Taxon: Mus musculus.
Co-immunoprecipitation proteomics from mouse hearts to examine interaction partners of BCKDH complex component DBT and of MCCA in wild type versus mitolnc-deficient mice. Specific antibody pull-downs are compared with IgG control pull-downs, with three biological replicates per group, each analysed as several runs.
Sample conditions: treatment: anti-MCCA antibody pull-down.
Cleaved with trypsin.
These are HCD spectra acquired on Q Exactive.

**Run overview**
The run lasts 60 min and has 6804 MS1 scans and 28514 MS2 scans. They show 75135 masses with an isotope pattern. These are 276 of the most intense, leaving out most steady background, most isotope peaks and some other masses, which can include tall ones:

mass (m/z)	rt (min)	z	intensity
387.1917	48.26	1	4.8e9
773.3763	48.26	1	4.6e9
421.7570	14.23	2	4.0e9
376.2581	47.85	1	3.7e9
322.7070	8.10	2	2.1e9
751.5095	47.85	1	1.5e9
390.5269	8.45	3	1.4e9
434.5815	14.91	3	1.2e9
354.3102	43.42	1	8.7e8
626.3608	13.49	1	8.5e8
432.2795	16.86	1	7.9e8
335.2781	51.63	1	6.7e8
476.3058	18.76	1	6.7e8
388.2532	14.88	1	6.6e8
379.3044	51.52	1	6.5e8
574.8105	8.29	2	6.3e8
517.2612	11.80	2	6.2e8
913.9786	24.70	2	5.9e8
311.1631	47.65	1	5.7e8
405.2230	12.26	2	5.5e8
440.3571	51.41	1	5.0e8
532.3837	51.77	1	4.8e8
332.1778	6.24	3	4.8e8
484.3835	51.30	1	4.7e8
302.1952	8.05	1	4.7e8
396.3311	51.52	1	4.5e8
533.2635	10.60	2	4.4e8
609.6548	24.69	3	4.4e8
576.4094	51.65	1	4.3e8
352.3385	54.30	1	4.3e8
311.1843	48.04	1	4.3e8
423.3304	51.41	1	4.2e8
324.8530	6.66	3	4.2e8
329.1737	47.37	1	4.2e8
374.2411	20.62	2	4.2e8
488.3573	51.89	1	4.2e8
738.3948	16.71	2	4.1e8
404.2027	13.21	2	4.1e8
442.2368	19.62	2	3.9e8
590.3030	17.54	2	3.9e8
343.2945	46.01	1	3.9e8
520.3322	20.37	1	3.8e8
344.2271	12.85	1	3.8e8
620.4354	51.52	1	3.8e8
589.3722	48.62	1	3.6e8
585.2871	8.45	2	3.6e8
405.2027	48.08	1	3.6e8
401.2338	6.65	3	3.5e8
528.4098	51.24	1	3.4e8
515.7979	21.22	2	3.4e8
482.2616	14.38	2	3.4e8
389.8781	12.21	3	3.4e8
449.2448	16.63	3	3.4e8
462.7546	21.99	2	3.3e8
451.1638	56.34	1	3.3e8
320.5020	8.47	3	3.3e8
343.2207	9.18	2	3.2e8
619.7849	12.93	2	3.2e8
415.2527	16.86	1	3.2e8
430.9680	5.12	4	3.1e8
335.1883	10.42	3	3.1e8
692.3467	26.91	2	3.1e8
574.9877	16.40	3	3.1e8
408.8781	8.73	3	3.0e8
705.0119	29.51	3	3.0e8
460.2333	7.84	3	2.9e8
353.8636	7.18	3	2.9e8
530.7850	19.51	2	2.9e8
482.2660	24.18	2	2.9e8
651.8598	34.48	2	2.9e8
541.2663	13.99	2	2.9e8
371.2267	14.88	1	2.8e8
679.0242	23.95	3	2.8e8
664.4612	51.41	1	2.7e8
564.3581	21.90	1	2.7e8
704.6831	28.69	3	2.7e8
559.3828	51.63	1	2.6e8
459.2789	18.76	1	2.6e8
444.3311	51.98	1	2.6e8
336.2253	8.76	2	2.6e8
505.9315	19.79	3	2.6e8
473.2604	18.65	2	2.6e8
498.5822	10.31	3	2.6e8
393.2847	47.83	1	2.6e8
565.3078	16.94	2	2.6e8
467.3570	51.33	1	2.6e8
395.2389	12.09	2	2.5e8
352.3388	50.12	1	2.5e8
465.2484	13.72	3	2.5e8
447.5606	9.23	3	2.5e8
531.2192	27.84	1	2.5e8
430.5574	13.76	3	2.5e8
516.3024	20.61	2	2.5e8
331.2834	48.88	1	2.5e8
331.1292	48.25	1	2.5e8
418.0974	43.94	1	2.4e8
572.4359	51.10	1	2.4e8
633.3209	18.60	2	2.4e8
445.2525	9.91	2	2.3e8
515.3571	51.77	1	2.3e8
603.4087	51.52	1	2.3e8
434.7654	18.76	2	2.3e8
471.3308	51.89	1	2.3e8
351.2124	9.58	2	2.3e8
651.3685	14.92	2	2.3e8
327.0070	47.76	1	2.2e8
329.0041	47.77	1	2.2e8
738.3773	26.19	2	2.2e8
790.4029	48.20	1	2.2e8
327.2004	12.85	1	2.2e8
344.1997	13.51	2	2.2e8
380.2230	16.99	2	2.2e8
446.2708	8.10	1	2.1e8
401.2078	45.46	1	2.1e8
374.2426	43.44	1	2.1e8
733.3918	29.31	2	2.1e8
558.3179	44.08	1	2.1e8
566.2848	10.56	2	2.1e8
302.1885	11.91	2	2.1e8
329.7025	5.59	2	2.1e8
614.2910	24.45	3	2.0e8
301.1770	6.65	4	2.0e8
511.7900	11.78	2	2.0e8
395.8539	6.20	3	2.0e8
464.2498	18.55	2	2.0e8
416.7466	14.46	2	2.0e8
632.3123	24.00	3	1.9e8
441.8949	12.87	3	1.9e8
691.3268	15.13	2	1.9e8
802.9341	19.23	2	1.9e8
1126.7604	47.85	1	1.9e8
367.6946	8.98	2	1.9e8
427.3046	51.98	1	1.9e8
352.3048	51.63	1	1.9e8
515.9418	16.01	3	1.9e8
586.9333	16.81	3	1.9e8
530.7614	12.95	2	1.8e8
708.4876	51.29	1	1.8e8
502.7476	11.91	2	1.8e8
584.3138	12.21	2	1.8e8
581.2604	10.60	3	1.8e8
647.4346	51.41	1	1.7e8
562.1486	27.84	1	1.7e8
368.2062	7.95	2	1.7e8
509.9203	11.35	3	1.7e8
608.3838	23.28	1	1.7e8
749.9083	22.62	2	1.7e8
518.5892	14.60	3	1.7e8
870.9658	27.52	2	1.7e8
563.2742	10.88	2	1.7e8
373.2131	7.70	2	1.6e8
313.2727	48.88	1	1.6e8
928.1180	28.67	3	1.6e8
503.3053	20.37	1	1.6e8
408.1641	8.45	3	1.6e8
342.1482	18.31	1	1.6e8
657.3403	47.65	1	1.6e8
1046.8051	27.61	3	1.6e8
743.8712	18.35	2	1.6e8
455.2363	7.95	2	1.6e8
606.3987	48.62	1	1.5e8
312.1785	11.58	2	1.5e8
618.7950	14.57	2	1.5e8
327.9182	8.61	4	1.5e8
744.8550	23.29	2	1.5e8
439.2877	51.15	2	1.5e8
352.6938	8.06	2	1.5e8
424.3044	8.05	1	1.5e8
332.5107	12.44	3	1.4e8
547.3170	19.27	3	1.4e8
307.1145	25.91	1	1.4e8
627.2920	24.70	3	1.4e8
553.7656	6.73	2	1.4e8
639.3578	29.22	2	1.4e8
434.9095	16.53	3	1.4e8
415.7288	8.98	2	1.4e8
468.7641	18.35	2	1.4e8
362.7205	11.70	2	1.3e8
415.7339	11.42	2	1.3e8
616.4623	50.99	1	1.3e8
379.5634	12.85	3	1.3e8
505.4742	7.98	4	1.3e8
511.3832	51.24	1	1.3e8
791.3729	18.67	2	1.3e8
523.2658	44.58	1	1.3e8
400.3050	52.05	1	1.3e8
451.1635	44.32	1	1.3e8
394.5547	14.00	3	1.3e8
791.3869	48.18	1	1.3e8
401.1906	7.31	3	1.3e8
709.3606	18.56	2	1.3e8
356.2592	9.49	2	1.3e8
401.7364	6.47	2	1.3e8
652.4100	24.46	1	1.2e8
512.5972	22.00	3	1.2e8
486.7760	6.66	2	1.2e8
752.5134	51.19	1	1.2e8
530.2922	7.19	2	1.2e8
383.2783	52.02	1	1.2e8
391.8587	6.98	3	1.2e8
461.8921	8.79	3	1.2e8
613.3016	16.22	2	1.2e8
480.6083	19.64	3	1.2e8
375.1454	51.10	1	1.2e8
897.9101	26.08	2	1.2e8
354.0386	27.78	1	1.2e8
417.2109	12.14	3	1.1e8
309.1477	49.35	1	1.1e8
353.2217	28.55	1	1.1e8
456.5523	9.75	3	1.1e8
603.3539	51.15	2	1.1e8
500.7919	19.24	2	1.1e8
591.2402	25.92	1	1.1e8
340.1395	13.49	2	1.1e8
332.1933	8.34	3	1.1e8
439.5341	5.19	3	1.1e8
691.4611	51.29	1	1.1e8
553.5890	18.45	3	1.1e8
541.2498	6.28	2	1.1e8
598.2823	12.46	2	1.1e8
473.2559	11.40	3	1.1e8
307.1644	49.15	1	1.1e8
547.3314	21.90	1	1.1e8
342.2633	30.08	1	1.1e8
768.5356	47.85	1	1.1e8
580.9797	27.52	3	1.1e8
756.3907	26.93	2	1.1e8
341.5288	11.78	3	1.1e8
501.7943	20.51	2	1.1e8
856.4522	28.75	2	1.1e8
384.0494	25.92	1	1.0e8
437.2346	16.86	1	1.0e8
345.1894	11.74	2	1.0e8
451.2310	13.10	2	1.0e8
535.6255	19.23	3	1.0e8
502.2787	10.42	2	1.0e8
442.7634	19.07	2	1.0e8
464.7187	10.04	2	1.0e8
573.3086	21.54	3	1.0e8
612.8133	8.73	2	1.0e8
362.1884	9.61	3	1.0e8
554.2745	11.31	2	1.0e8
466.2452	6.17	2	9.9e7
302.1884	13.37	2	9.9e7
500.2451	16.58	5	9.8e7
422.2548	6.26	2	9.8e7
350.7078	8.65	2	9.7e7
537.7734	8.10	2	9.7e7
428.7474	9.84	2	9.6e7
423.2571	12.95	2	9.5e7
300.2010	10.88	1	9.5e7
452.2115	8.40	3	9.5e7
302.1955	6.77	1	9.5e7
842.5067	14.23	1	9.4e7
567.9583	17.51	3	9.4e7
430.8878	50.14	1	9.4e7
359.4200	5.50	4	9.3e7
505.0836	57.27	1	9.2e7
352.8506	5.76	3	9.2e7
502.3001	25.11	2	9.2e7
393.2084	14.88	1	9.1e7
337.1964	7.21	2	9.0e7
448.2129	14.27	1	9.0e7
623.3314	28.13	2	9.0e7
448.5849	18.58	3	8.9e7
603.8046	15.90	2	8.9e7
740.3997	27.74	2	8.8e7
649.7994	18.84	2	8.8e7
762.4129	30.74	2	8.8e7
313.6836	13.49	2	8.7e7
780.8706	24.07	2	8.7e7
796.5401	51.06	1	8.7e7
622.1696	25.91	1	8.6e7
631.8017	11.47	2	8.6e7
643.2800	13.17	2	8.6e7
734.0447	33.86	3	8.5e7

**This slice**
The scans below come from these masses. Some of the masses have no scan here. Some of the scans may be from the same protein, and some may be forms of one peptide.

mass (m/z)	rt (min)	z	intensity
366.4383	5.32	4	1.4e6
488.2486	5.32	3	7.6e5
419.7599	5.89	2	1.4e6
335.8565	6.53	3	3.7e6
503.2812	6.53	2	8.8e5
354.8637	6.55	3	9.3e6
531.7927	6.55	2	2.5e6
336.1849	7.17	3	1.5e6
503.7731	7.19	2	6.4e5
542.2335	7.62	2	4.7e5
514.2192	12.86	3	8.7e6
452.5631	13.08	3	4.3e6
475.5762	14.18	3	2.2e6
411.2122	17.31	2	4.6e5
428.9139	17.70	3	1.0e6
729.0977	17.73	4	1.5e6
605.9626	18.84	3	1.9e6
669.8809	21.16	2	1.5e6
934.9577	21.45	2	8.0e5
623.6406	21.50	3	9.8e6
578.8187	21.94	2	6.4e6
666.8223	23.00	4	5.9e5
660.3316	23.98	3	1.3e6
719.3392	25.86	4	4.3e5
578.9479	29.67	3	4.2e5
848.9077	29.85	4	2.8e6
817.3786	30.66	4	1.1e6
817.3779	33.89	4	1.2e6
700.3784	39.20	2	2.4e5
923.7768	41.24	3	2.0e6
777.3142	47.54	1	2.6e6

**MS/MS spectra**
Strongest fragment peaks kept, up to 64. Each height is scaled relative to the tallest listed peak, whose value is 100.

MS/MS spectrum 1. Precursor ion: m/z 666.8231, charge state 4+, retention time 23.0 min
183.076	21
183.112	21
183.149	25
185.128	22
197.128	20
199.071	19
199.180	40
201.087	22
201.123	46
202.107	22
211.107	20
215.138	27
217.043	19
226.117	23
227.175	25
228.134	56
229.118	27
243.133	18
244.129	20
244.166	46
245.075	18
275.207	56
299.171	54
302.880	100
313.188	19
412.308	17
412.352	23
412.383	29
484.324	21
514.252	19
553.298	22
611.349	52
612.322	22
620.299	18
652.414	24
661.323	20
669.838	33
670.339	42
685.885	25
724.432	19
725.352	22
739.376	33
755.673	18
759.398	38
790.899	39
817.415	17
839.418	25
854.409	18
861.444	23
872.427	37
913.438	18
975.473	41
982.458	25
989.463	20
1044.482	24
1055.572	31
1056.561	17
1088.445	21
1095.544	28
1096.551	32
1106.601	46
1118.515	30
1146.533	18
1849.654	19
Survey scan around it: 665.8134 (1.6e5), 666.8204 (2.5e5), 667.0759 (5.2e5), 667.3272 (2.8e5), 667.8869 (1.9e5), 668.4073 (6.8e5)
Peptide: VQALEEANNDLEN[Deamidated]KIQDWYDKK
P(correct): 98%
Matched peaks: {"b2": 228.134, "y2": 275.207, "b3": 299.171, "b6": 670.339, "y12++": 790.899, "y5": 739.376, "y10++": 669.838, "y8 M+1": 1096.551, "y8": 1095.544, "y7": 982.458, "y4": 553.298, "y11-H2O++": 725.352, "y9++": 612.322, "y10-NH3++": 661.323, "b2-NH3": 211.107, "y16-NH3++": 989.463, "internal QAL": 313.188, "y6": 854.409}

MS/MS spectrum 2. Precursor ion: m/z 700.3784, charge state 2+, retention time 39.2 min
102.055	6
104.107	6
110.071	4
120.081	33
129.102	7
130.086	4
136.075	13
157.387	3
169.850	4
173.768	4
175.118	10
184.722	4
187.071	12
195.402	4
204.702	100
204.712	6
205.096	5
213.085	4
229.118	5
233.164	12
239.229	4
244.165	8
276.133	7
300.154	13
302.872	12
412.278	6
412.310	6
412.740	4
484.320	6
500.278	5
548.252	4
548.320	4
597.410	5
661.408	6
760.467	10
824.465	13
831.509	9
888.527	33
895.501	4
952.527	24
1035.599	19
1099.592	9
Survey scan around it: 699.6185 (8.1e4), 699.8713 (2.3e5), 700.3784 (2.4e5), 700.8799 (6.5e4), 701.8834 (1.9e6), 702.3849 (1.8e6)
Peptide: ADIFGAYIM[Oxidation]LLR as its M+1 isotope
P(correct): 99%
Matched peaks: {"Imm-F": 120.081, "y8-CH4SO": 888.527, "y8": 952.527, "y9-CH4SO": 1035.599, "Imm-Y": 136.075, "y6": 824.465, "b3": 300.154, "b2": 187.071, "y1": 175.118, "y6-CH4SO": 760.467, "y9": 1099.592, "y7-CH4SO": 831.509, "internal FGA": 276.133, "y5": 661.408, "y4-CH4SO": 484.320, "y5-CH4SO": 597.410, "y4": 548.320, "y6++": 412.740, "y7": 895.501}

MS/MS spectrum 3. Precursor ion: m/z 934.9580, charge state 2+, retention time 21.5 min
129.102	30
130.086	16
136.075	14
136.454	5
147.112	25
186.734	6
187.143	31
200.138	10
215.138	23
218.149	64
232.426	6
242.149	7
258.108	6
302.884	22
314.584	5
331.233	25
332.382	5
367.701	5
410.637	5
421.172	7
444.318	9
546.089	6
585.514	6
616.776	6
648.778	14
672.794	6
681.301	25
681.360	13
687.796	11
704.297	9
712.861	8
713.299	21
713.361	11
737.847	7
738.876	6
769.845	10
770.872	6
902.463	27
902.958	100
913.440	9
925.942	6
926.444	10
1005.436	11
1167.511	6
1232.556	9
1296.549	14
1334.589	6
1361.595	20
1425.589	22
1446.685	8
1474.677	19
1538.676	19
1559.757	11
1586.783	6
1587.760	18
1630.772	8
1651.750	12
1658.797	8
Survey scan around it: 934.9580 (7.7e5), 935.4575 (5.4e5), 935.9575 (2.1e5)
Peptide: TLNDM[Oxidation]RQEYEQ[Deamidated]LIAK
P(correct): 98%
Matched peaks: {"p-CH4SO++": 902.958, "y2": 218.149, "a2": 187.143, "y1-H2O": 129.102, "y3": 331.233, "y1": 147.112, "b2": 215.138, "b11": 1425.589, "b11++": 713.299, "b11-CH4SO": 1361.595, "b12": 1538.676, "b12-CH4SO": 1474.677, "b13-CH4SO": 1587.760, "y1-NH3": 130.086, "b10++": 648.778, "Imm-Y": 136.075, "b10": 1296.549, "b13": 1651.750, "y11++": 713.361, "y2-H2O": 200.138, "p-NH3++": 926.444, "b12++": 769.845, "y4": 444.318, "b10-CH4SO": 1232.556, "b11-H2O++": 704.297, "b14-CH4SO": 1658.797, "internal QEY": 421.172, "b9": 1167.511, "y12++": 770.872, "internal QE": 258.108, "p-H2O++": 925.942}

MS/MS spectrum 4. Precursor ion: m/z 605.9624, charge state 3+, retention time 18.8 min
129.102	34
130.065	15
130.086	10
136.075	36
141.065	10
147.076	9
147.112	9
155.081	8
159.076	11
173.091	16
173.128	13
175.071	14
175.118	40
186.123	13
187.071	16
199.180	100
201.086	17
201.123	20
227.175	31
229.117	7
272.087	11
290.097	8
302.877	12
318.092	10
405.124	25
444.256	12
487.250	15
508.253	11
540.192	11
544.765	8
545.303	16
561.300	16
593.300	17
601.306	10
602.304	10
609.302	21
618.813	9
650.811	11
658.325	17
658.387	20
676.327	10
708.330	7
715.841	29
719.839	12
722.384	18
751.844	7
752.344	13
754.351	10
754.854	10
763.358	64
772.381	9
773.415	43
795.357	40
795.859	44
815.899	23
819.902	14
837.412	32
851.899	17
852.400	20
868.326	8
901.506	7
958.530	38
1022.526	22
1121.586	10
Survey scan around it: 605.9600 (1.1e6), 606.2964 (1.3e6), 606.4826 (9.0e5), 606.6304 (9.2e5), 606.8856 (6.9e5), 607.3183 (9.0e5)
Peptide: ILSSDDYGKDLTSVM[Oxidation]R
P(correct): 99%
Matched peaks: {"a2": 199.180, "y14-CH4SO++": 763.358, "y14++ M+1": 795.859, "y7-CH4SO": 773.415, "y14++": 795.357, "y1": 175.118, "y9-CH4SO": 958.530, "Imm-Y": 136.075, "y7": 837.412, "b2": 227.175, "internal SSDD": 405.124, "y9": 1022.526, "y5": 609.302, "y6-CH4SO": 658.387, "y15++ M+1": 852.400, "y6": 722.384, "y10++": 593.300, "y15++": 851.899, "y10-CH4SO++": 561.300, "y5-CH4SO": 545.303, "y15-CH4SO++": 819.902, "y13++ M+1": 752.344, "y4-CH4SO": 444.256, "y13-CH4SO++": 719.839, "y11++": 650.811, "internal SSD-H2O": 272.087, "y4": 508.253, "internal SDD": 318.092, "y12-CH4SO++": 676.327, "y10-CH4SO": 1121.586, "y11-CH4SO++": 618.813, "internal SSD": 290.097, "y13++": 751.844, "y12++": 708.330, "y8-CH4SO": 901.506}

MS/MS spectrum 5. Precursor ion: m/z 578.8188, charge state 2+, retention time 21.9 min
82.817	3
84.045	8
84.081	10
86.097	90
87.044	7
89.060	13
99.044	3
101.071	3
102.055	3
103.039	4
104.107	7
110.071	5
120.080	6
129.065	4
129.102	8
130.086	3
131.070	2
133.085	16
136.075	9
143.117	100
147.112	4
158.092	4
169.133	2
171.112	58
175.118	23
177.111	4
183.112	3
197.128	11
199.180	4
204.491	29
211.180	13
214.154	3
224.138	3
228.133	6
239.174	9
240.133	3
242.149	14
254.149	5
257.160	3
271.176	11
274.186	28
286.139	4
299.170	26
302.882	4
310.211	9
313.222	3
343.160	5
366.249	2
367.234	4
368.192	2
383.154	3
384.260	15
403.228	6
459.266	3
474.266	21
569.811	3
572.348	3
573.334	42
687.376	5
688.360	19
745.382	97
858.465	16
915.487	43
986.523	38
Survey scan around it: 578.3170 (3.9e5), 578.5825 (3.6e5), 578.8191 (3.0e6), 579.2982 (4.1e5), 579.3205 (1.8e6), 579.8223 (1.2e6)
Peptide: GIAGLGDVAEVR
P(correct): 99%
Matched peaks: {"a2": 143.117, "y7": 745.382, "Imm-L/I": 86.097, "b2": 171.112, "y9": 915.487, "y5": 573.334, "y10": 986.523, "y2": 274.186, "b4": 299.170, "y1": 175.118, "y4": 474.266, "y6": 688.360, "y8": 858.465, "b3": 242.149, "a4": 271.176, "Imm-E-H2O": 84.045, "internal GLG": 228.133, "y3": 403.228, "internal GLGD": 343.160, "y1-NH3": 158.092, "internal AG": 129.065, "internal LGD": 286.139, "p-H2O++": 569.811, "internal AG-CO": 101.071, "b3-H2O": 224.138, "y2-NH3": 257.160, "a3": 214.154, "Imm-E": 102.055}

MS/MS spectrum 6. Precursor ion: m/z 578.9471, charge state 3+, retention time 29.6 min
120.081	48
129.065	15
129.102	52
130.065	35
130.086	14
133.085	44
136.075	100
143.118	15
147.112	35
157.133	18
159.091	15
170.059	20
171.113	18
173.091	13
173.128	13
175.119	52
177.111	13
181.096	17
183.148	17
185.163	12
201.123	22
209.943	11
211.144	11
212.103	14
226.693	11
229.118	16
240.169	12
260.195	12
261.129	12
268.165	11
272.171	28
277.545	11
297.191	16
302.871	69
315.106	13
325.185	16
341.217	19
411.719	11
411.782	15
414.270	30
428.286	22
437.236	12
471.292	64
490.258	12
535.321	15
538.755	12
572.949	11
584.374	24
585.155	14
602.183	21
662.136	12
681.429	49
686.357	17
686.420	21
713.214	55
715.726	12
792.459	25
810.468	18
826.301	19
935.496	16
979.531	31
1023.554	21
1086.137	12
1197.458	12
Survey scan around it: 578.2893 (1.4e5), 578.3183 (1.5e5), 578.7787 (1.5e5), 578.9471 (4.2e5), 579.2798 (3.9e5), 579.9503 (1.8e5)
Peptide: M[Oxidation]GLVDQLVEPLGPGIK + an iron(III) ion in place of three protons (+52.911 Da) (site open)
P(correct): 90%
Matched peaks: {"y5": 471.292, "b6": 713.214, "y1-H2O": 129.102, "y7": 681.429, "y1": 147.112, "y4": 414.270, "y8-H2O": 792.459, "y6": 584.374, "y7++": 341.217, "b7": 826.301, "y8": 810.468, "internal LGPG": 325.185, "internal PLGPGI": 535.321, "b5": 585.155, "y1-NH3": 130.086, "internal GPG": 212.103, "y2": 260.195, "internal PLG": 268.165, "p-H2O+++": 572.949}

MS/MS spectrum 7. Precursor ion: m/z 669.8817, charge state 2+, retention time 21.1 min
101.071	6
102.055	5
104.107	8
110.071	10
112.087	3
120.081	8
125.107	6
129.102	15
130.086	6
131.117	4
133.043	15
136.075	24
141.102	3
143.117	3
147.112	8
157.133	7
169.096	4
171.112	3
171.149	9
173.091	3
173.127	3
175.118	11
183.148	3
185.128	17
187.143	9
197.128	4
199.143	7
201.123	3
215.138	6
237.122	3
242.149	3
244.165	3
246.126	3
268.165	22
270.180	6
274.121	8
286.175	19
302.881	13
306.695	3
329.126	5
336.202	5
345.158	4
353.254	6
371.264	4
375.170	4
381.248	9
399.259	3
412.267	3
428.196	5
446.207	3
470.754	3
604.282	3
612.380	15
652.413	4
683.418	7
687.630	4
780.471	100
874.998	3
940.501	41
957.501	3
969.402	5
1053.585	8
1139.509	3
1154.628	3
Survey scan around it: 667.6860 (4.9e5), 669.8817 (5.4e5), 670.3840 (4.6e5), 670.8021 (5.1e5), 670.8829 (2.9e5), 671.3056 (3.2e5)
Peptide: LATLC[Carbamidomethyl]PAPVLQR
P(correct): 99%
Matched peaks: {"y7": 780.471, "y8": 940.501, "b3-H2O": 268.165, "b3": 286.175, "b2": 185.128, "Imm-C(cam)": 133.043, "y5": 612.380, "y1": 175.118, "b4-H2O": 381.248, "internal TL-CO": 187.143, "y9": 1053.585, "internal LC[Carbamidomethyl]": 274.121, "a2": 157.133, "y6": 683.418, "Imm-Q": 101.071, "internal TL": 215.138, "internal C[Carbamidomethyl]PA": 329.126, "internal TLC[Carbamidomethyl]": 375.170, "a4": 371.264, "internal PA": 169.096, "internal PV": 197.128, "b4": 399.259, "internal LC[Carbamidomethyl]-CO": 246.126, "y10": 1154.628, "internal ATLC[Carbamidomethyl]": 446.207, "internal LQ": 242.149, "internal AT": 173.091, "y8++": 470.754, "Imm-R-NH3": 112.087, "internal PA-CO": 141.102}

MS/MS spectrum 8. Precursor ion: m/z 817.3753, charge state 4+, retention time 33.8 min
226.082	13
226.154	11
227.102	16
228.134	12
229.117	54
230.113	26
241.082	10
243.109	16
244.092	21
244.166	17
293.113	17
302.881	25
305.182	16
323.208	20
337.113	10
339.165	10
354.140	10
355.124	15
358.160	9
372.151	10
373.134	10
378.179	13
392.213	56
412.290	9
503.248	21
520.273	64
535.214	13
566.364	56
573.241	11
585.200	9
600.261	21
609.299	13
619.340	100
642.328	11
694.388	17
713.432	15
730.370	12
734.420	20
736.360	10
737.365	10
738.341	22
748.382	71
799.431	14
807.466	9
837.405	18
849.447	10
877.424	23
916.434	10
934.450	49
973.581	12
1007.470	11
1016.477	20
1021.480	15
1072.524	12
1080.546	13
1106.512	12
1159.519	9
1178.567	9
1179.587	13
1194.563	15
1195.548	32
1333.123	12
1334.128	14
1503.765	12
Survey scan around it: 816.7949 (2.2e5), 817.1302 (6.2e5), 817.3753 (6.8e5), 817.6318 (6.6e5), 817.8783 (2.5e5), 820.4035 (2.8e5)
Peptide: DIENQYETQ[Deamidated]ITQIEHEVSSSGQ[Deamidated]EVQSSAK
P(correct): 55%
Other candidates: DIENQYETQITQIEHEVSSSGQ[Deamidated]EVQSSAK as its M+1 isotope (prob. 25%)
The 1 Da shift has two readings: isotope or deamidation.
Matched peaks (top candidate): {"y6": 619.340, "y7": 748.382, "y5": 520.273, "y4": 392.213, "b2": 229.117, "y9": 934.450, "y12": 1195.548, "internal TQ": 230.113, "y8": 877.424, "y5-NH3": 503.248, "internal EN": 244.092, "b5": 600.261, "y19++": 1016.477, "internal YE": 293.113, "internal NQ": 243.109, "y3": 305.182, "y10": 1021.480, "y24++": 1334.128, "internal EN-H2O": 226.082, "internal ENQY": 535.214, "internal VQ": 228.134, "y7-H2O": 730.370, "y19-H2O++": 1007.470, "internal ENQ": 372.151, "y9-H2O": 916.434, "internal ENQ-H2O": 354.140, "b3": 358.160}

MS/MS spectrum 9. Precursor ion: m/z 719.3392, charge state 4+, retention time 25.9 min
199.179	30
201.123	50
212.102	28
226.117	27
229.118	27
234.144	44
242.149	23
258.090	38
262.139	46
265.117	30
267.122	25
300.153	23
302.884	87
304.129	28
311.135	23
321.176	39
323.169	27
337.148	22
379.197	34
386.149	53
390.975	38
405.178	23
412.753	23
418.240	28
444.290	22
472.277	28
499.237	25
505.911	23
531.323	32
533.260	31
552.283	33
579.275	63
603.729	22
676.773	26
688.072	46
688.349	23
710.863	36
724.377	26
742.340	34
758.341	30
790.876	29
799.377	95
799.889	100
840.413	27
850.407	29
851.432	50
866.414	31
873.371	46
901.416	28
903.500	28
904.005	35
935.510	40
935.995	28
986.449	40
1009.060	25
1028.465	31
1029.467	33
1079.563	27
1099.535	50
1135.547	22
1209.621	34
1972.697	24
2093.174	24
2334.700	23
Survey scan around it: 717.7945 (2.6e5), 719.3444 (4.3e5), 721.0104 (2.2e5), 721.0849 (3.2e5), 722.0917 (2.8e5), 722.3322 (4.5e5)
Peptide: KYESAYGTQFTPC[Carbamidomethyl]QLLLDHAN[Deamidated]NSSK as its M+1 isotope
P(correct): 65%
Other candidates: KYESAYGTQFTPC[Carbamidomethyl]Q[Deamidated]LLLDHANN[Deamidated]SSK (prob. 20%)
Matched peaks (top candidate): {"b5": 579.275, "internal PC[Carbamidomethyl]Q": 386.149, "y10": 1099.535, "y8": 873.371, "y2": 234.144, "y9": 986.449, "y3": 321.176, "b6": 742.340, "b9 M+1": 1029.467, "y14+++": 533.260, "b9": 1028.465, "y7": 758.341, "y14-NH3++": 790.876}

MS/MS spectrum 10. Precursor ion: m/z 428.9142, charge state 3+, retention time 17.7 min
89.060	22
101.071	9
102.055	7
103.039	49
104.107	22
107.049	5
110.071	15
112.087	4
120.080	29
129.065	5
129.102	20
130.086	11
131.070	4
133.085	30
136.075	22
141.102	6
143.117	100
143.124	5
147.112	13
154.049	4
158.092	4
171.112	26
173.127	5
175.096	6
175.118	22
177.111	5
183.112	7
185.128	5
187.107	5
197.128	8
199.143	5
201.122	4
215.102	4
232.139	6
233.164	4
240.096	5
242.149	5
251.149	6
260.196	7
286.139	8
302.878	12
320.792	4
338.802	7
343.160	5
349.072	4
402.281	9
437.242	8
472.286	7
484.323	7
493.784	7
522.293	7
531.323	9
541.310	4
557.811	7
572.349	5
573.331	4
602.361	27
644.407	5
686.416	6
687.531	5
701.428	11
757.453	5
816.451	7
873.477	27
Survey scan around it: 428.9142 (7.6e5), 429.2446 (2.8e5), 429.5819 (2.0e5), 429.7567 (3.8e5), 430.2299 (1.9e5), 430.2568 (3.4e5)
Against scan 5, this peptide measures about 128.10 Da heavier. The peaks in common include that scan's b2 and b3. Moved by the same mass: scan 5's y2 to 402.281 (y3 here), y3 to 531.323 (y4 here), y4 to 602.361 (y5 here), y5 to 701.428 (y6 here), y6 to 816.451 (y7 here).
Peptide: GIAGLGDVAEVRK
P(correct): 99%
Matched peaks: {"a2": 143.117, "y8": 873.477, "y5": 602.361, "b2": 171.112, "y1-H2O": 129.102, "y1": 147.112, "y1-NH3": 130.086, "y6": 701.428, "y3": 402.281, "y4": 531.323, "y8++": 437.242, "internal LGD": 286.139, "y11++": 557.811, "y10++": 522.293, "y9++": 493.784, "y7": 816.451, "Imm-E": 102.055, "internal GLGD": 343.160, "b3": 242.149, "Imm-R-NH3": 112.087}

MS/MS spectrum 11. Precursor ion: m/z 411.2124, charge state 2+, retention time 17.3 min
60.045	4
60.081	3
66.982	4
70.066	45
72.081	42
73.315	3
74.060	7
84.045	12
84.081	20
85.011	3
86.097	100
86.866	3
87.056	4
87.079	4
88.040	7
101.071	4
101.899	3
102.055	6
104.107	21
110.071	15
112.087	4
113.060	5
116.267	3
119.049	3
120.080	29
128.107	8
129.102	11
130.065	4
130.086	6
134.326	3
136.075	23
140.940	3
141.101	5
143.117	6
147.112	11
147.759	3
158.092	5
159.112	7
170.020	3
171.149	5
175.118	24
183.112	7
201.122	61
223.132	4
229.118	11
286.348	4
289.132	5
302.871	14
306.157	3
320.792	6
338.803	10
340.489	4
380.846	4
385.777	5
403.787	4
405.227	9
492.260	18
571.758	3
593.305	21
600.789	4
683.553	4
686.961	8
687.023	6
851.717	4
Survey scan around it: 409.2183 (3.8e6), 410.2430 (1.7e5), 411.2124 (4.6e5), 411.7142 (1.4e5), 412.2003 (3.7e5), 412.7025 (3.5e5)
Peptide: DLTSVMR
P(correct): 95%
Matched peaks: {"Imm-L/I": 86.097, "a2": 201.122, "Imm-V": 72.081, "y1": 175.118, "y5": 593.305, "y4": 492.260, "b2": 229.118, "y3": 405.227, "Imm-T": 74.060, "a1": 88.040, "y2-NH3": 289.132, "y1-NH3": 158.092, "Imm-S": 60.045, "Imm-R-NH3": 112.087, "y2": 306.157}

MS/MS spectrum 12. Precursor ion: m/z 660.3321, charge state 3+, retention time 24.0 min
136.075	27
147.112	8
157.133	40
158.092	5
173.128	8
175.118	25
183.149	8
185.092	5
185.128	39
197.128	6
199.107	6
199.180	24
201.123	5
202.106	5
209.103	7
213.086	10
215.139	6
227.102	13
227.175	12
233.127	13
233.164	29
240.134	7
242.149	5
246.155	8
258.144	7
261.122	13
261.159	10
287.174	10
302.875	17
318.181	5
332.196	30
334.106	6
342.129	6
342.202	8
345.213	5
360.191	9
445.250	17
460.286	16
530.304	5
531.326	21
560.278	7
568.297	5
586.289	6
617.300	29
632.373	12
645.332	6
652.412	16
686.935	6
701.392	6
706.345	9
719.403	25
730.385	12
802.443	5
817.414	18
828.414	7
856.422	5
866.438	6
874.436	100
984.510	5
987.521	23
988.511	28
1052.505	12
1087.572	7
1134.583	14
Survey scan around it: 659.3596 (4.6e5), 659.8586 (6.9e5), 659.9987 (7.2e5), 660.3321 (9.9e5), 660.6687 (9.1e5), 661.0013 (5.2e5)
Peptide: LLDPEPYVGEM[Oxidation]STATLAR
P(correct): 99%
Matched peaks: {"y10-CH4SO": 988.511, "Imm-Y": 136.075, "y1": 175.118, "y7": 719.403, "a2": 199.180, "y5": 531.326, "y4": 460.286, "b2": 227.175, "y6": 632.373, "y10": 1052.505, "internal PYV": 360.191, "y13++": 706.345, "b3": 342.202, "y2": 246.155, "y11-CH4SO": 1087.572, "b7": 828.414, "y7-H2O": 701.392, "internal GEM[Oxidation]": 334.106, "internal DPE": 342.129, "y8": 866.438, "internal PEPYV": 586.289, "y8-CH4SO": 802.443, "y1-NH3": 158.092, "b5": 568.297, "b9": 984.510}

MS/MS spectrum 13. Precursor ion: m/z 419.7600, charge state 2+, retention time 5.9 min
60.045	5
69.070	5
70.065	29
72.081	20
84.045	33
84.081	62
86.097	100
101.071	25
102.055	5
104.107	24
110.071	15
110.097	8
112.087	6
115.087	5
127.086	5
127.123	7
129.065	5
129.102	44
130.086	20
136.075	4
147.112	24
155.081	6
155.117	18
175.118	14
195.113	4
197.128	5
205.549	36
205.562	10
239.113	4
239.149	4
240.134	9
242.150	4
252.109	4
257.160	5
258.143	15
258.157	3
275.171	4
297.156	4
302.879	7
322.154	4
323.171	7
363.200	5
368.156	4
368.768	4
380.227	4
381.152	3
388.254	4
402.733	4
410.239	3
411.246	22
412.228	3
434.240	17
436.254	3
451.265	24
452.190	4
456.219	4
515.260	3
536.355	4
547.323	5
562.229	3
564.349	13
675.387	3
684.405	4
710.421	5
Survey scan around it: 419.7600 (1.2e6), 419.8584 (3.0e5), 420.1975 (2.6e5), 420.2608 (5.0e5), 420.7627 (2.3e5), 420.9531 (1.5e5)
Peptide: [Delta:H(2)C(2)]-KGPAAIQK
P(correct): 90%
Matched peaks: {"Imm-L/I": 86.097, "Imm-K-NH3": 84.081, "y1-H2O": 129.102, "Imm-Q-NH3": 84.045, "Imm-P": 70.065, "Imm-Q": 101.071, "y1": 147.112, "b5": 451.265, "p-NH3++": 411.246, "y1-NH3": 130.086, "b1": 155.117, "b5-NH3": 434.240, "y2-NH3": 258.143, "b6": 564.349, "internal PAA": 240.134, "a1": 127.123, "internal GP": 155.081, "y2-H2O": 257.160, "internal GP-CO": 127.086, "b6-NH3": 547.323, "b4-NH3": 363.200, "y7": 684.405, "internal IQ": 242.150, "b2-NH3": 195.113, "y2": 275.171, "b4": 380.227, "internal GPAA": 297.156, "y3": 388.254, "a6": 536.355, "b7-NH3": 675.387}

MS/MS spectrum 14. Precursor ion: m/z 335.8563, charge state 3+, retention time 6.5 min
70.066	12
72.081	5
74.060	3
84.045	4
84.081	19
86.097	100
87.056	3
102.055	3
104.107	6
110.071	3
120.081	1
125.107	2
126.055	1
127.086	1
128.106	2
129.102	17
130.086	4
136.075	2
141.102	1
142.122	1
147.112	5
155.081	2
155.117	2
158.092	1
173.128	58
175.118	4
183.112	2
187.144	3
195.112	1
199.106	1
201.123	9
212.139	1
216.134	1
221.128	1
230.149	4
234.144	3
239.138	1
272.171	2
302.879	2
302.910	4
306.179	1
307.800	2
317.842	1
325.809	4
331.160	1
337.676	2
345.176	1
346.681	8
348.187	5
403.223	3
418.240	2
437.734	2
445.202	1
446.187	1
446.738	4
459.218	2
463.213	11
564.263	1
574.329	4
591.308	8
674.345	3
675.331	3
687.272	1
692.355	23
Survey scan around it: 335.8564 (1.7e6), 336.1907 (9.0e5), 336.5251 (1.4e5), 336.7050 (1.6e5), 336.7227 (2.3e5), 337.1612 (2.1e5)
Peptide: LSITKDNSK
P(correct): 99%
Matched peaks: {"Imm-L/I": 86.097, "a2": 173.128, "y6": 692.355, "Imm-K-NH3": 84.081, "y1-H2O": 129.102, "y4": 463.213, "b2": 201.123, "y6++": 346.681, "y5": 591.308, "y1": 147.112, "y3": 348.187, "internal TK": 230.149, "y8++": 446.738, "y1-NH3": 130.086, "y6-H2O": 674.345, "y7++": 403.223, "y1++": 74.060, "y2": 234.144, "Imm-N": 87.056, "y6-NH3": 675.331, "y6-H2O++": 337.676, "b2-H2O": 183.112, "y8-H2O++": 437.734, "internal TKDN": 459.218, "y4-NH3": 446.187, "y3-NH3": 331.160, "y2-H2O": 216.134, "y4-H2O": 445.202, "internal TK-H2O": 212.139, "internal TKD": 345.176}

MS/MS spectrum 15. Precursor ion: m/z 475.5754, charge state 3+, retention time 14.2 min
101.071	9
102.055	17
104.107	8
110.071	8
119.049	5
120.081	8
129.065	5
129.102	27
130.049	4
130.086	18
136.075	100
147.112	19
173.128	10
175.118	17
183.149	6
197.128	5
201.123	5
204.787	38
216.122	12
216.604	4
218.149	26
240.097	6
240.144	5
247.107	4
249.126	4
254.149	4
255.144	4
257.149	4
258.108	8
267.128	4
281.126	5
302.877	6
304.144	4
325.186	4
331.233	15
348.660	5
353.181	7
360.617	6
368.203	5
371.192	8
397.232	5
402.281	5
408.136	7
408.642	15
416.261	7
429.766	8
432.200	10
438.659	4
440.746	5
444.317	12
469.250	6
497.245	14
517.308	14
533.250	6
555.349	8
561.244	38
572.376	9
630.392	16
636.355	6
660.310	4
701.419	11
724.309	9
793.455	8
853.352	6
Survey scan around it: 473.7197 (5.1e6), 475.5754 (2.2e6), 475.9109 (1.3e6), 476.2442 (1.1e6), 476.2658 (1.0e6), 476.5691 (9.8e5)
Relative to scan 3, this peptide measures about 444.20 Da lighter. Recurring here: that scan's y1, y2, y3 and y4.
Peptide: M[Oxidation]RQEYEQLIAK
P(correct): 99%
Matched peaks: {"Imm-Y": 136.075, "b4": 561.244, "y1-H2O": 129.102, "y2": 218.149, "y1": 147.112, "y1-NH3": 130.086, "Imm-E": 102.055, "y3": 331.233, "b4-CH4SO": 497.245, "y4": 444.317, "y6": 701.419, "b3": 432.200, "y5": 572.376, "Imm-Q": 101.071, "b5": 724.309, "y5-NH3": 555.349, "internal QE": 258.108, "internal EQL": 371.192, "internal EQL-H2O": 353.181, "a4": 533.250, "internal QE-H2O": 240.097, "b6": 853.352, "y2-NH3": 201.123, "b4++": 281.126, "b3-CH4SO": 368.203, "b2-CH4SO": 240.144, "b3++": 216.604, "b5-CH4SO": 660.310, "b2": 304.144}

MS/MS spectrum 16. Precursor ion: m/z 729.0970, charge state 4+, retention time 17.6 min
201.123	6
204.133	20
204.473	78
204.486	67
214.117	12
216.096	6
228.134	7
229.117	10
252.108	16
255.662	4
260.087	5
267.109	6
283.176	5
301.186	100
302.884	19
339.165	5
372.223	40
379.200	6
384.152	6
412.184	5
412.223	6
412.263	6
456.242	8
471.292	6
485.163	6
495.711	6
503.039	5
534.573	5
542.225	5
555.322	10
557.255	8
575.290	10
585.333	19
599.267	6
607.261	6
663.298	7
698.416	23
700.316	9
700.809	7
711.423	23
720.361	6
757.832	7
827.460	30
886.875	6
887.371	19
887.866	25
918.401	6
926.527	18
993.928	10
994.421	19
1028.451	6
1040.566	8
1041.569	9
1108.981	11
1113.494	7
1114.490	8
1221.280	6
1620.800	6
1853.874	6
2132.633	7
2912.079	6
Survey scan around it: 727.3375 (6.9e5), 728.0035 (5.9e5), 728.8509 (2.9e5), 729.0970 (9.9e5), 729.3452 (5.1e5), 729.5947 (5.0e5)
Peptide: NHKEEM[Oxidation]SQLTGQN[Deamidated]SGDVNVEINVAPGK as its M+1 isotope
P(correct): 85%
Matched peaks: {"y3": 301.186, "y4": 372.223, "y8": 827.460, "b16++ M+1": 887.866, "y7": 698.416, "y2": 204.133, "b16++": 887.371, "y6": 585.333, "b18++ M+1": 994.421, "y9": 926.527, "b2": 252.108, "internal VN": 214.117, "internal VE": 229.117, "b18++": 993.928, "y10 M+1": 1041.569, "b12++": 700.316, "y10": 1040.566, "b9 M+1": 1114.490, "internal NVEI": 456.242, "b9++": 557.255, "b13++": 757.832, "b9": 1113.494, "internal IN": 228.134, "y5": 471.292, "b10-NH3++": 599.267, "internal SQ": 216.096, "internal VE-CO": 201.123, "internal N[Deamidated]SG": 260.087, "y3-H2O": 283.176, "b14+++": 534.573}

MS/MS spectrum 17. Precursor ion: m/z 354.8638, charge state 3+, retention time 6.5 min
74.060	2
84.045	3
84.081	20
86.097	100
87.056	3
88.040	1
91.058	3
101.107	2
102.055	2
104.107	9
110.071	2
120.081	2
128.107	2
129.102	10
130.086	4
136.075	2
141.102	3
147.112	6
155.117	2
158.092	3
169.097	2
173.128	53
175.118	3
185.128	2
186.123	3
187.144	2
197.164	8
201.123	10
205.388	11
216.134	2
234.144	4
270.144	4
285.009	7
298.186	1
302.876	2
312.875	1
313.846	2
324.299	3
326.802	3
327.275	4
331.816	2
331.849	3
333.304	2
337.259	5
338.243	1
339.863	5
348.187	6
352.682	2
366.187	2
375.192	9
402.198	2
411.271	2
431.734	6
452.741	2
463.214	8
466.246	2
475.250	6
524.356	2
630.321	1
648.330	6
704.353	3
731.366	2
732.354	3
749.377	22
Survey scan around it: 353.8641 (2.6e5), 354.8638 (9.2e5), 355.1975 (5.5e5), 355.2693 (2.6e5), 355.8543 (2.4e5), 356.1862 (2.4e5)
Against scan 14, the neutral mass is about 57.02 Da heavier. Recurring here: scan 14's b2, y1, y1++, y2, y3 and y4. Moved by the same mass, divided by the ion's charge: scan 14's y5 to 648.330, y6 to 749.377, y6++ to 375.192, y7++ to 431.734, y8++ to 475.250.
Peptide: LSITK[Carbamidomethyl]DNSK
P(correct): 90%
Matched peaks: {"Imm-L/I": 86.097, "a2": 173.128, "y6": 749.377, "Imm-K-NH3": 84.081, "b2": 201.123, "y1-H2O": 129.102, "y6++": 375.192, "y4": 463.214, "y8++": 475.250, "y5": 648.330, "y3": 348.187, "y1": 147.112, "y7++": 431.734, "y1-NH3": 130.086, "y2": 234.144, "y6-NH3": 732.354, "Imm-N": 87.056, "y8-H2O++": 466.246, "y1++": 74.060, "internal TK[Carbamidomethyl]D": 402.198, "y6-H2O": 731.366, "Imm-K": 101.107, "y6-H2O++": 366.187, "y2-H2O": 216.134, "y5-H2O": 630.321, "Imm-D": 88.040}

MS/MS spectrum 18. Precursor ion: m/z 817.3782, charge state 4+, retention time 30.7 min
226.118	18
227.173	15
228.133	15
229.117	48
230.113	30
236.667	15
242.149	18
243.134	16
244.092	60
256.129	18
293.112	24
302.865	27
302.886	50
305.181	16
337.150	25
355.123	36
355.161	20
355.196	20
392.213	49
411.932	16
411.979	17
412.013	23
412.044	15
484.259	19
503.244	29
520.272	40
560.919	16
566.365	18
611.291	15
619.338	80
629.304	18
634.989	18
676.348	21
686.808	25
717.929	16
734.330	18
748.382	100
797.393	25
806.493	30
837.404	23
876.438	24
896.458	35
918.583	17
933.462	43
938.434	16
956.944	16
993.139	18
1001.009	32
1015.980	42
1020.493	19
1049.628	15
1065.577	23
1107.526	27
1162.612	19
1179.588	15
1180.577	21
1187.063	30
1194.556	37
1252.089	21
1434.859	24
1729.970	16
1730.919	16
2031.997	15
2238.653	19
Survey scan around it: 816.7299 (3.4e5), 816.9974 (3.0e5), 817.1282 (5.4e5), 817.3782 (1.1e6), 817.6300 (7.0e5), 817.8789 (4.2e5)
Peptide: DIEN[Deamidated]QYETQITQIEHEVSSSGQEVQSSAK as its M+1 isotope
P(correct): 70%
Other candidates: DIENQ[Deamidated]YETQITQIEHEVSSSGQEVQSSAK as its M+1 isotope (prob. 10%)
Matched peaks (top candidate): {"y7": 748.382, "y6": 619.338, "y4": 392.213, "b2": 229.117, "y9": 933.462, "y19++": 1015.980, "y5": 520.272, "y12": 1194.556, "y5-NH3": 503.244, "y11": 1107.526, "y8": 876.438, "y10": 1020.493, "y18-NH3++": 956.944, "y3": 305.181}

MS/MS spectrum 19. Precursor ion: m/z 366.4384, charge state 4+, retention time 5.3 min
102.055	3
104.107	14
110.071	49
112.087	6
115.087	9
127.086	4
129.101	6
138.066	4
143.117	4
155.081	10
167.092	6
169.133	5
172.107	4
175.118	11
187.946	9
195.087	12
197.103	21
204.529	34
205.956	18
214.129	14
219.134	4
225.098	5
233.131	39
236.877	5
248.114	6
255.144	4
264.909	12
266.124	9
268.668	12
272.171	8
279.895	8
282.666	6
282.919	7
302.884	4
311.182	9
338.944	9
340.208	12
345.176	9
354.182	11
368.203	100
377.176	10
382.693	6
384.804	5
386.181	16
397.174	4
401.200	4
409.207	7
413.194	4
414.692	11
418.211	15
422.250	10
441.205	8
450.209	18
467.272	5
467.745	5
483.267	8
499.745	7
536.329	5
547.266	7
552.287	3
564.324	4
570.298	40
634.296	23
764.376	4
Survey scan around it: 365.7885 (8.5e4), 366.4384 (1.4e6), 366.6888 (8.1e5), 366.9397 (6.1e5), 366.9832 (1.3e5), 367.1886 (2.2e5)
Peptide: GRPGPVAGHSQM[Oxidation]PR
P(correct): 99%
Matched peaks: {"b4": 368.203, "Imm-H": 110.071, "y5-CH4SO": 570.298, "b5++": 233.131, "y5": 634.296, "b2-NH3": 197.103, "y8++": 450.209, "y6++": 386.181, "y8-CH4SO++": 418.211, "b2": 214.129, "a4": 340.208, "internal GH": 195.087, "y7++": 414.692, "y6-CH4SO++": 354.182, "y1": 175.118, "y6-H2O++": 377.176, "internal PG": 155.081, "internal AGH": 266.124, "b3": 311.182, "y2": 272.171, "y4-CH4SO": 483.267, "y8-H2O++": 441.205, "y4": 547.266, "y9++": 499.745, "internal GH-CO": 167.092, "Imm-R-NH3": 112.087, "y7-CH4SO++": 382.693, "b6++": 282.666, "internal HS": 225.098, "y9-CH4SO++": 467.745, "a6": 536.329, "internal PG-CO": 127.086, "y2-NH3": 255.144, "b6": 564.324, "y7-CH4SO": 764.376}

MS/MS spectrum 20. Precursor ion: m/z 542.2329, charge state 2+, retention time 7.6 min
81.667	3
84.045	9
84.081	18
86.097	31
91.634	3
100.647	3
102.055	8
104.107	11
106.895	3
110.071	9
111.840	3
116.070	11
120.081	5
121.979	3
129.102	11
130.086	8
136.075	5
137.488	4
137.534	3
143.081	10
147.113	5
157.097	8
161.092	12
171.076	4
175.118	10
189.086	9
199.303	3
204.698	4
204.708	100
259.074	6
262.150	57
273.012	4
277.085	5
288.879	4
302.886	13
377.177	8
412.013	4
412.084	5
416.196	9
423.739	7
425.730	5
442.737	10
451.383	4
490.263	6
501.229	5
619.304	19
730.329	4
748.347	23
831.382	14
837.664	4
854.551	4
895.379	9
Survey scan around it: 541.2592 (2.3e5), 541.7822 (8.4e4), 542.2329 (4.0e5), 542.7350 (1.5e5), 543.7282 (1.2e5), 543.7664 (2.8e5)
Peptide: STM[Oxidation]Q[Deamidated]ELN[Deamidated]SR
P(correct): 99%
Matched peaks: {"y2": 262.150, "Imm-L/I": 86.097, "y6": 748.347, "y5": 619.304, "y7-CH4SO": 831.382, "a2": 161.092, "y1": 175.118, "b2": 189.086, "Imm-E-H2O": 84.045, "y7": 895.379, "y3": 377.177, "Imm-E": 102.055, "y4": 490.263, "y6-H2O": 730.329, "b2-H2O": 171.076}

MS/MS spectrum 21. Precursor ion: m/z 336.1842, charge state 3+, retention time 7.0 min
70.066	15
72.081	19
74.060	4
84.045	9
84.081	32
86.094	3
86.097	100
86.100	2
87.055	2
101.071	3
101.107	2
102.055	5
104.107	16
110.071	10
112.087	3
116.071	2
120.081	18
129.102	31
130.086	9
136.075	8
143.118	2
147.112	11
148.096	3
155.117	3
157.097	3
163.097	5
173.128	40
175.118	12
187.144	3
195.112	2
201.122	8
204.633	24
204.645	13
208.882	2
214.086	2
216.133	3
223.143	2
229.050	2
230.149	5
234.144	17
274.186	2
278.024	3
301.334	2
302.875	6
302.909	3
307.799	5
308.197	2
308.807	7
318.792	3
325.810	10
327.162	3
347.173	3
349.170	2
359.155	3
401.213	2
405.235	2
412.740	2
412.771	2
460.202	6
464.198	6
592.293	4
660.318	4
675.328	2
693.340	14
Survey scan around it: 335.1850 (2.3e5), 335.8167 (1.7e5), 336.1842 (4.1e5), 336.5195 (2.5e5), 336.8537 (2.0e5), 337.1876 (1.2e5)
Relative to scan 14, this peptide measures about 0.98 Da heavier. Shared peaks include that scan's b2, y1, y1++ and y2. Moved by the same mass, divided by the ion's charge: scan 14's y3 to 349.170, y4 to 464.198, y5 to 592.293, y6 to 693.340, y6++ to 347.173.
Peptide: LSITKDN[Deamidated]SK
P(correct): 99%
Matched peaks: {"Imm-L/I": 86.097, "a2": 173.128, "Imm-K-NH3": 84.081, "y1-H2O": 129.102, "y2": 234.144, "y6": 693.340, "y1": 147.112, "y1-NH3": 130.086, "b2": 201.122, "y4": 464.198, "internal TKDN[Deamidated]": 460.202, "internal TK": 230.149, "y1++": 74.060, "y5": 592.293, "internal KDN[Deamidated]": 359.155, "y6++": 347.173, "y2-H2O": 216.133, "y3": 349.170, "y6-H2O": 675.328, "Imm-K": 101.107}

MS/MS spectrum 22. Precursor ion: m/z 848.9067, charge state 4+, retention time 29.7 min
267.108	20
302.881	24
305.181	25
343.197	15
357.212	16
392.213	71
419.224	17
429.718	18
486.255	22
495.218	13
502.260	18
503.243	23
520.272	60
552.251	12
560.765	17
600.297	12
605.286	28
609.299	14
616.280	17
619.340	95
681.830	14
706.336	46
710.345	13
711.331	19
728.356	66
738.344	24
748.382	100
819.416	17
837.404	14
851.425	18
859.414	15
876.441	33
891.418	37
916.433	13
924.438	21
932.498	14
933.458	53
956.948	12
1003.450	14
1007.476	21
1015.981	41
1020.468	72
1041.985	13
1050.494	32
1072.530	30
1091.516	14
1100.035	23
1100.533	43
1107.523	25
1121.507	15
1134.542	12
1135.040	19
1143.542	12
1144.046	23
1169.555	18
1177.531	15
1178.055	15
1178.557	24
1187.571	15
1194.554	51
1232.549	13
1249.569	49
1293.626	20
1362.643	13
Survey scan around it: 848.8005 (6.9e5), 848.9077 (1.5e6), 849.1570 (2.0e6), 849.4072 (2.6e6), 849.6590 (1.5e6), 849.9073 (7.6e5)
Peptide: KDIENQYETQITQIEHEVSSSGQEVQSSAK
P(correct): 99%
Matched peaks: {"y7": 748.382, "y6": 619.340, "b8": 1020.468, "y4": 392.213, "b6": 728.356, "y5": 520.272, "y9": 933.458, "y12": 1194.554, "b10": 1249.569, "b18++ M+1": 1100.533, "y19++": 1015.981, "b7": 891.418, "y8": 876.441, "b17++": 1050.494, "y20++": 1072.530, "y3": 305.181, "y11": 1107.523, "b20-NH3++": 1178.557, "b19++ M+1": 1144.046, "b18++": 1100.035, "y5-NH3": 503.243, "b4": 486.255, "y19-NH3++": 1007.476, "y13": 1293.626, "internal EH": 267.108, "b19-NH3++": 1135.040, "b6-NH3": 711.331, "y8-H2O++": 429.718, "y5-H2O": 502.260, "b10-H2O++": 616.280, "b3": 357.212, "y8-NH3": 859.414, "b20-H2O++": 1178.055, "b9": 1121.507, "internal TQI": 343.197, "y12-NH3": 1177.531, "b18-NH3++": 1091.516, "b11++": 681.830, "internal EHEV": 495.218, "b10-NH3": 1232.549, "b11": 1362.643, "y9-NH3": 916.433, "b6-H2O": 710.345, "b17-NH3++": 1041.985, "b5": 600.297, "y18-NH3++": 956.948, "b19++": 1143.542, "b19-H2O++": 1134.542, "b9-H2O++": 552.251}

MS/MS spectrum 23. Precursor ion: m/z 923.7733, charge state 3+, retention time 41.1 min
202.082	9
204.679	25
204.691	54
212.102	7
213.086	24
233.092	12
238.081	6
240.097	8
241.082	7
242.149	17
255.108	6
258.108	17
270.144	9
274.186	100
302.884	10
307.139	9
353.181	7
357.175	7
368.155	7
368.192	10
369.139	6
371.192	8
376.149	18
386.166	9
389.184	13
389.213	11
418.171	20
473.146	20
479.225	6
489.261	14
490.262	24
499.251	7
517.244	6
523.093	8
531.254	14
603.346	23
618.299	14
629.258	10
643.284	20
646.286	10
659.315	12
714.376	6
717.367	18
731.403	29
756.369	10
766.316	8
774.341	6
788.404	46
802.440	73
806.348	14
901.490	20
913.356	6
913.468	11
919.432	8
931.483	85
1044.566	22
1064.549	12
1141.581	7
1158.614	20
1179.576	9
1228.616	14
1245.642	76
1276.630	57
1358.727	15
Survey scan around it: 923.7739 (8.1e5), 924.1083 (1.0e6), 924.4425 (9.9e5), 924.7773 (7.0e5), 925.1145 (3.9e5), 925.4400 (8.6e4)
Peptide: YC[Carbamidomethyl]GQLQM[Dioxidation]IQEQISNLEAQITDVR
P(correct): 85%
Matched peaks: {"y2": 274.186, "y8": 931.483, "y11": 1245.642, "y7": 802.440, "y6": 731.403, "y4": 490.262, "y5": 603.346, "y9": 1044.566, "y10": 1158.614, "internal QE": 258.108, "internal QL": 242.149, "y12": 1358.727, "y11-NH3": 1228.616, "y3": 389.213, "y8-H2O": 913.468, "internal QEQ": 386.166, "internal SN": 202.082, "internal IQE": 371.192, "internal QE-H2O": 240.097, "internal QEQ-H2O": 368.155, "internal IQEQ": 499.251, "internal IQE-H2O": 353.181, "internal NLE": 357.175, "y10-NH3": 1141.581, "y6-NH3": 714.376, "b7": 913.356}

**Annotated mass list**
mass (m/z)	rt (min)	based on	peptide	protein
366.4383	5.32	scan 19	GRPGPVAGHSQM[Oxidation]PR	Sec31a
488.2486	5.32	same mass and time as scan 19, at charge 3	GRPGPVAGHSQM[Oxidation]PR	Sec31a
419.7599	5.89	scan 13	[Delta:H(2)C(2)]-KGPAAIQK	KRT9 of Homo sapiens (or a close relative), a contaminant
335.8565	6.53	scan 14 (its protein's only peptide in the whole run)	LSITKDNSK	Ighv2-5 (rests on one peptide)
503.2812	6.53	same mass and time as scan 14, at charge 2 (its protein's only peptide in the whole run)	LSITKDNSK	Ighv2-5 (rests on one peptide)
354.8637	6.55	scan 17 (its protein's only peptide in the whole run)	LSITK[Carbamidomethyl]DNSK	Ighv2-5 (rests on one peptide)
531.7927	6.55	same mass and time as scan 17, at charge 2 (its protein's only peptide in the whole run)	LSITK[Carbamidomethyl]DNSK	Ighv2-5 (rests on one peptide)
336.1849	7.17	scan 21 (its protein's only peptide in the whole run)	LSITKDN[Deamidated]SK	Ighv2-5 (rests on one peptide)
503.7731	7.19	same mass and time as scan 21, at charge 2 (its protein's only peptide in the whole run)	LSITKDN[Deamidated]SK	Ighv2-5 (rests on one peptide)
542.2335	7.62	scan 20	STM[Oxidation]Q[Deamidated]ELN[Deamidated]SR	KRT9 of Homo sapiens (or a close relative), a contaminant
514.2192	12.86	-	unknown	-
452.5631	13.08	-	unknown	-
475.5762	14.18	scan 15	M[Oxidation]RQEYEQLIAK	KRT9 of Homo sapiens (or a close relative), a contaminant
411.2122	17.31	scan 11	DLTSVMR	Sptbn1
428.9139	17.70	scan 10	GIAGLGDVAEVRK	Pygb
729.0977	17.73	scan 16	NHKEEM[Oxidation]SQLTGQN[Deamidated]SGDVNVEINVAPGK as its M+1 isotope	KRT9 of Homo sapiens (or a close relative), a contaminant
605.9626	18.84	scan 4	ILSSDDYGKDLTSVM[Oxidation]R	Sptbn1
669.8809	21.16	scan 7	LATLC[Carbamidomethyl]PAPVLQR	Cand2
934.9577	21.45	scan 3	TLNDM[Oxidation]RQEYEQ[Deamidated]LIAK	KRT9 of Homo sapiens (or a close relative), a contaminant
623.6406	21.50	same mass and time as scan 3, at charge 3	TLNDM[Oxidation]RQEYEQ[Deamidated]LIAK	KRT9 of Homo sapiens (or a close relative), a contaminant
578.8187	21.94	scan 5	GIAGLGDVAEVR	Pygb
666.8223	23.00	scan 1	VQALEEANNDLEN[Deamidated]KIQDWYDKK	KRT9 of Homo sapiens (or a close relative), a contaminant
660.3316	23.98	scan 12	LLDPEPYVGEM[Oxidation]STATLAR	Cand2
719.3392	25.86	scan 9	KYESAYGTQFTPC[Carbamidomethyl]QLLLDHAN[Deamidated]NSSK as its M+1 isotope (modification uncertain)	Hadha
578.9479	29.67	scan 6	M[Oxidation]GLVDQLVEPLGPGIK with an iron(III) ion in place of three protons (+52.911 Da); the site is not settled	Hadha
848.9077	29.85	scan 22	KDIENQYETQITQIEHEVSSSGQEVQSSAK	KRT9 of Homo sapiens (or a close relative), a contaminant
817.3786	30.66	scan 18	DIEN[Deamidated]QYETQITQIEHEVSSSGQEVQSSAK as its M+1 isotope (uncertain)	KRT9 of Homo sapiens (or a close relative), a contaminant, if the peptide is right
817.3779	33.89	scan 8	DIENQYETQ[Deamidated]ITQIEHEVSSSGQ[Deamidated]EVQSSAK (uncertain)	KRT9 of Homo sapiens (or a close relative), a contaminant, if the peptide is right
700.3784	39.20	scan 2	ADIFGAYIM[Oxidation]LLR as its M+1 isotope	Cand2
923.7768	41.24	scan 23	YC[Carbamidomethyl]GQLQM[Dioxidation]IQEQISNLEAQITDVR	KRT9 of Homo sapiens (or a close relative), a contaminant
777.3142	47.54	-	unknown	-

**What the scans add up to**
- Scans 1, 3, 13, 15, 16, 20, 22 and 23: 8 peptides of Keratin, type I cytoskeletal 9 (KRT9, P35527, Homo sapiens), a common contaminant. These scans cover residues 155-163, 171-199, 291-317, 322-336, 339-368 and 405-427 of its 623 residues. Scans 8 and 18 may belong here too.
- Scans 2, 7 and 12: 3 peptides of Cullin-associated NEDD8-dissociated protein 2 (Cand2, Q6ZQ73). These scans cover residues 393-404, 559-576 and 1134-1145 of its 1235 residues.
- Scans 4 and 11: 2 peptides of Spectrin beta chain, non-erythrocytic 1 (Sptbn1, Q62261). These scans cover residues 660-675 of its 2363 residues.
- Scans 5 and 10: 2 peptides of Glycogen phosphorylase, brain form (Pygb, Q8CI94). These scans cover residues 18-30 of its 843 residues.
- Scans 6 and 9: 2 peptides of Trifunctional enzyme subunit alpha, mitochondrial (Hadha, Q8BMS1). These scans cover residues 215-230 and 735-759 of its 763 residues.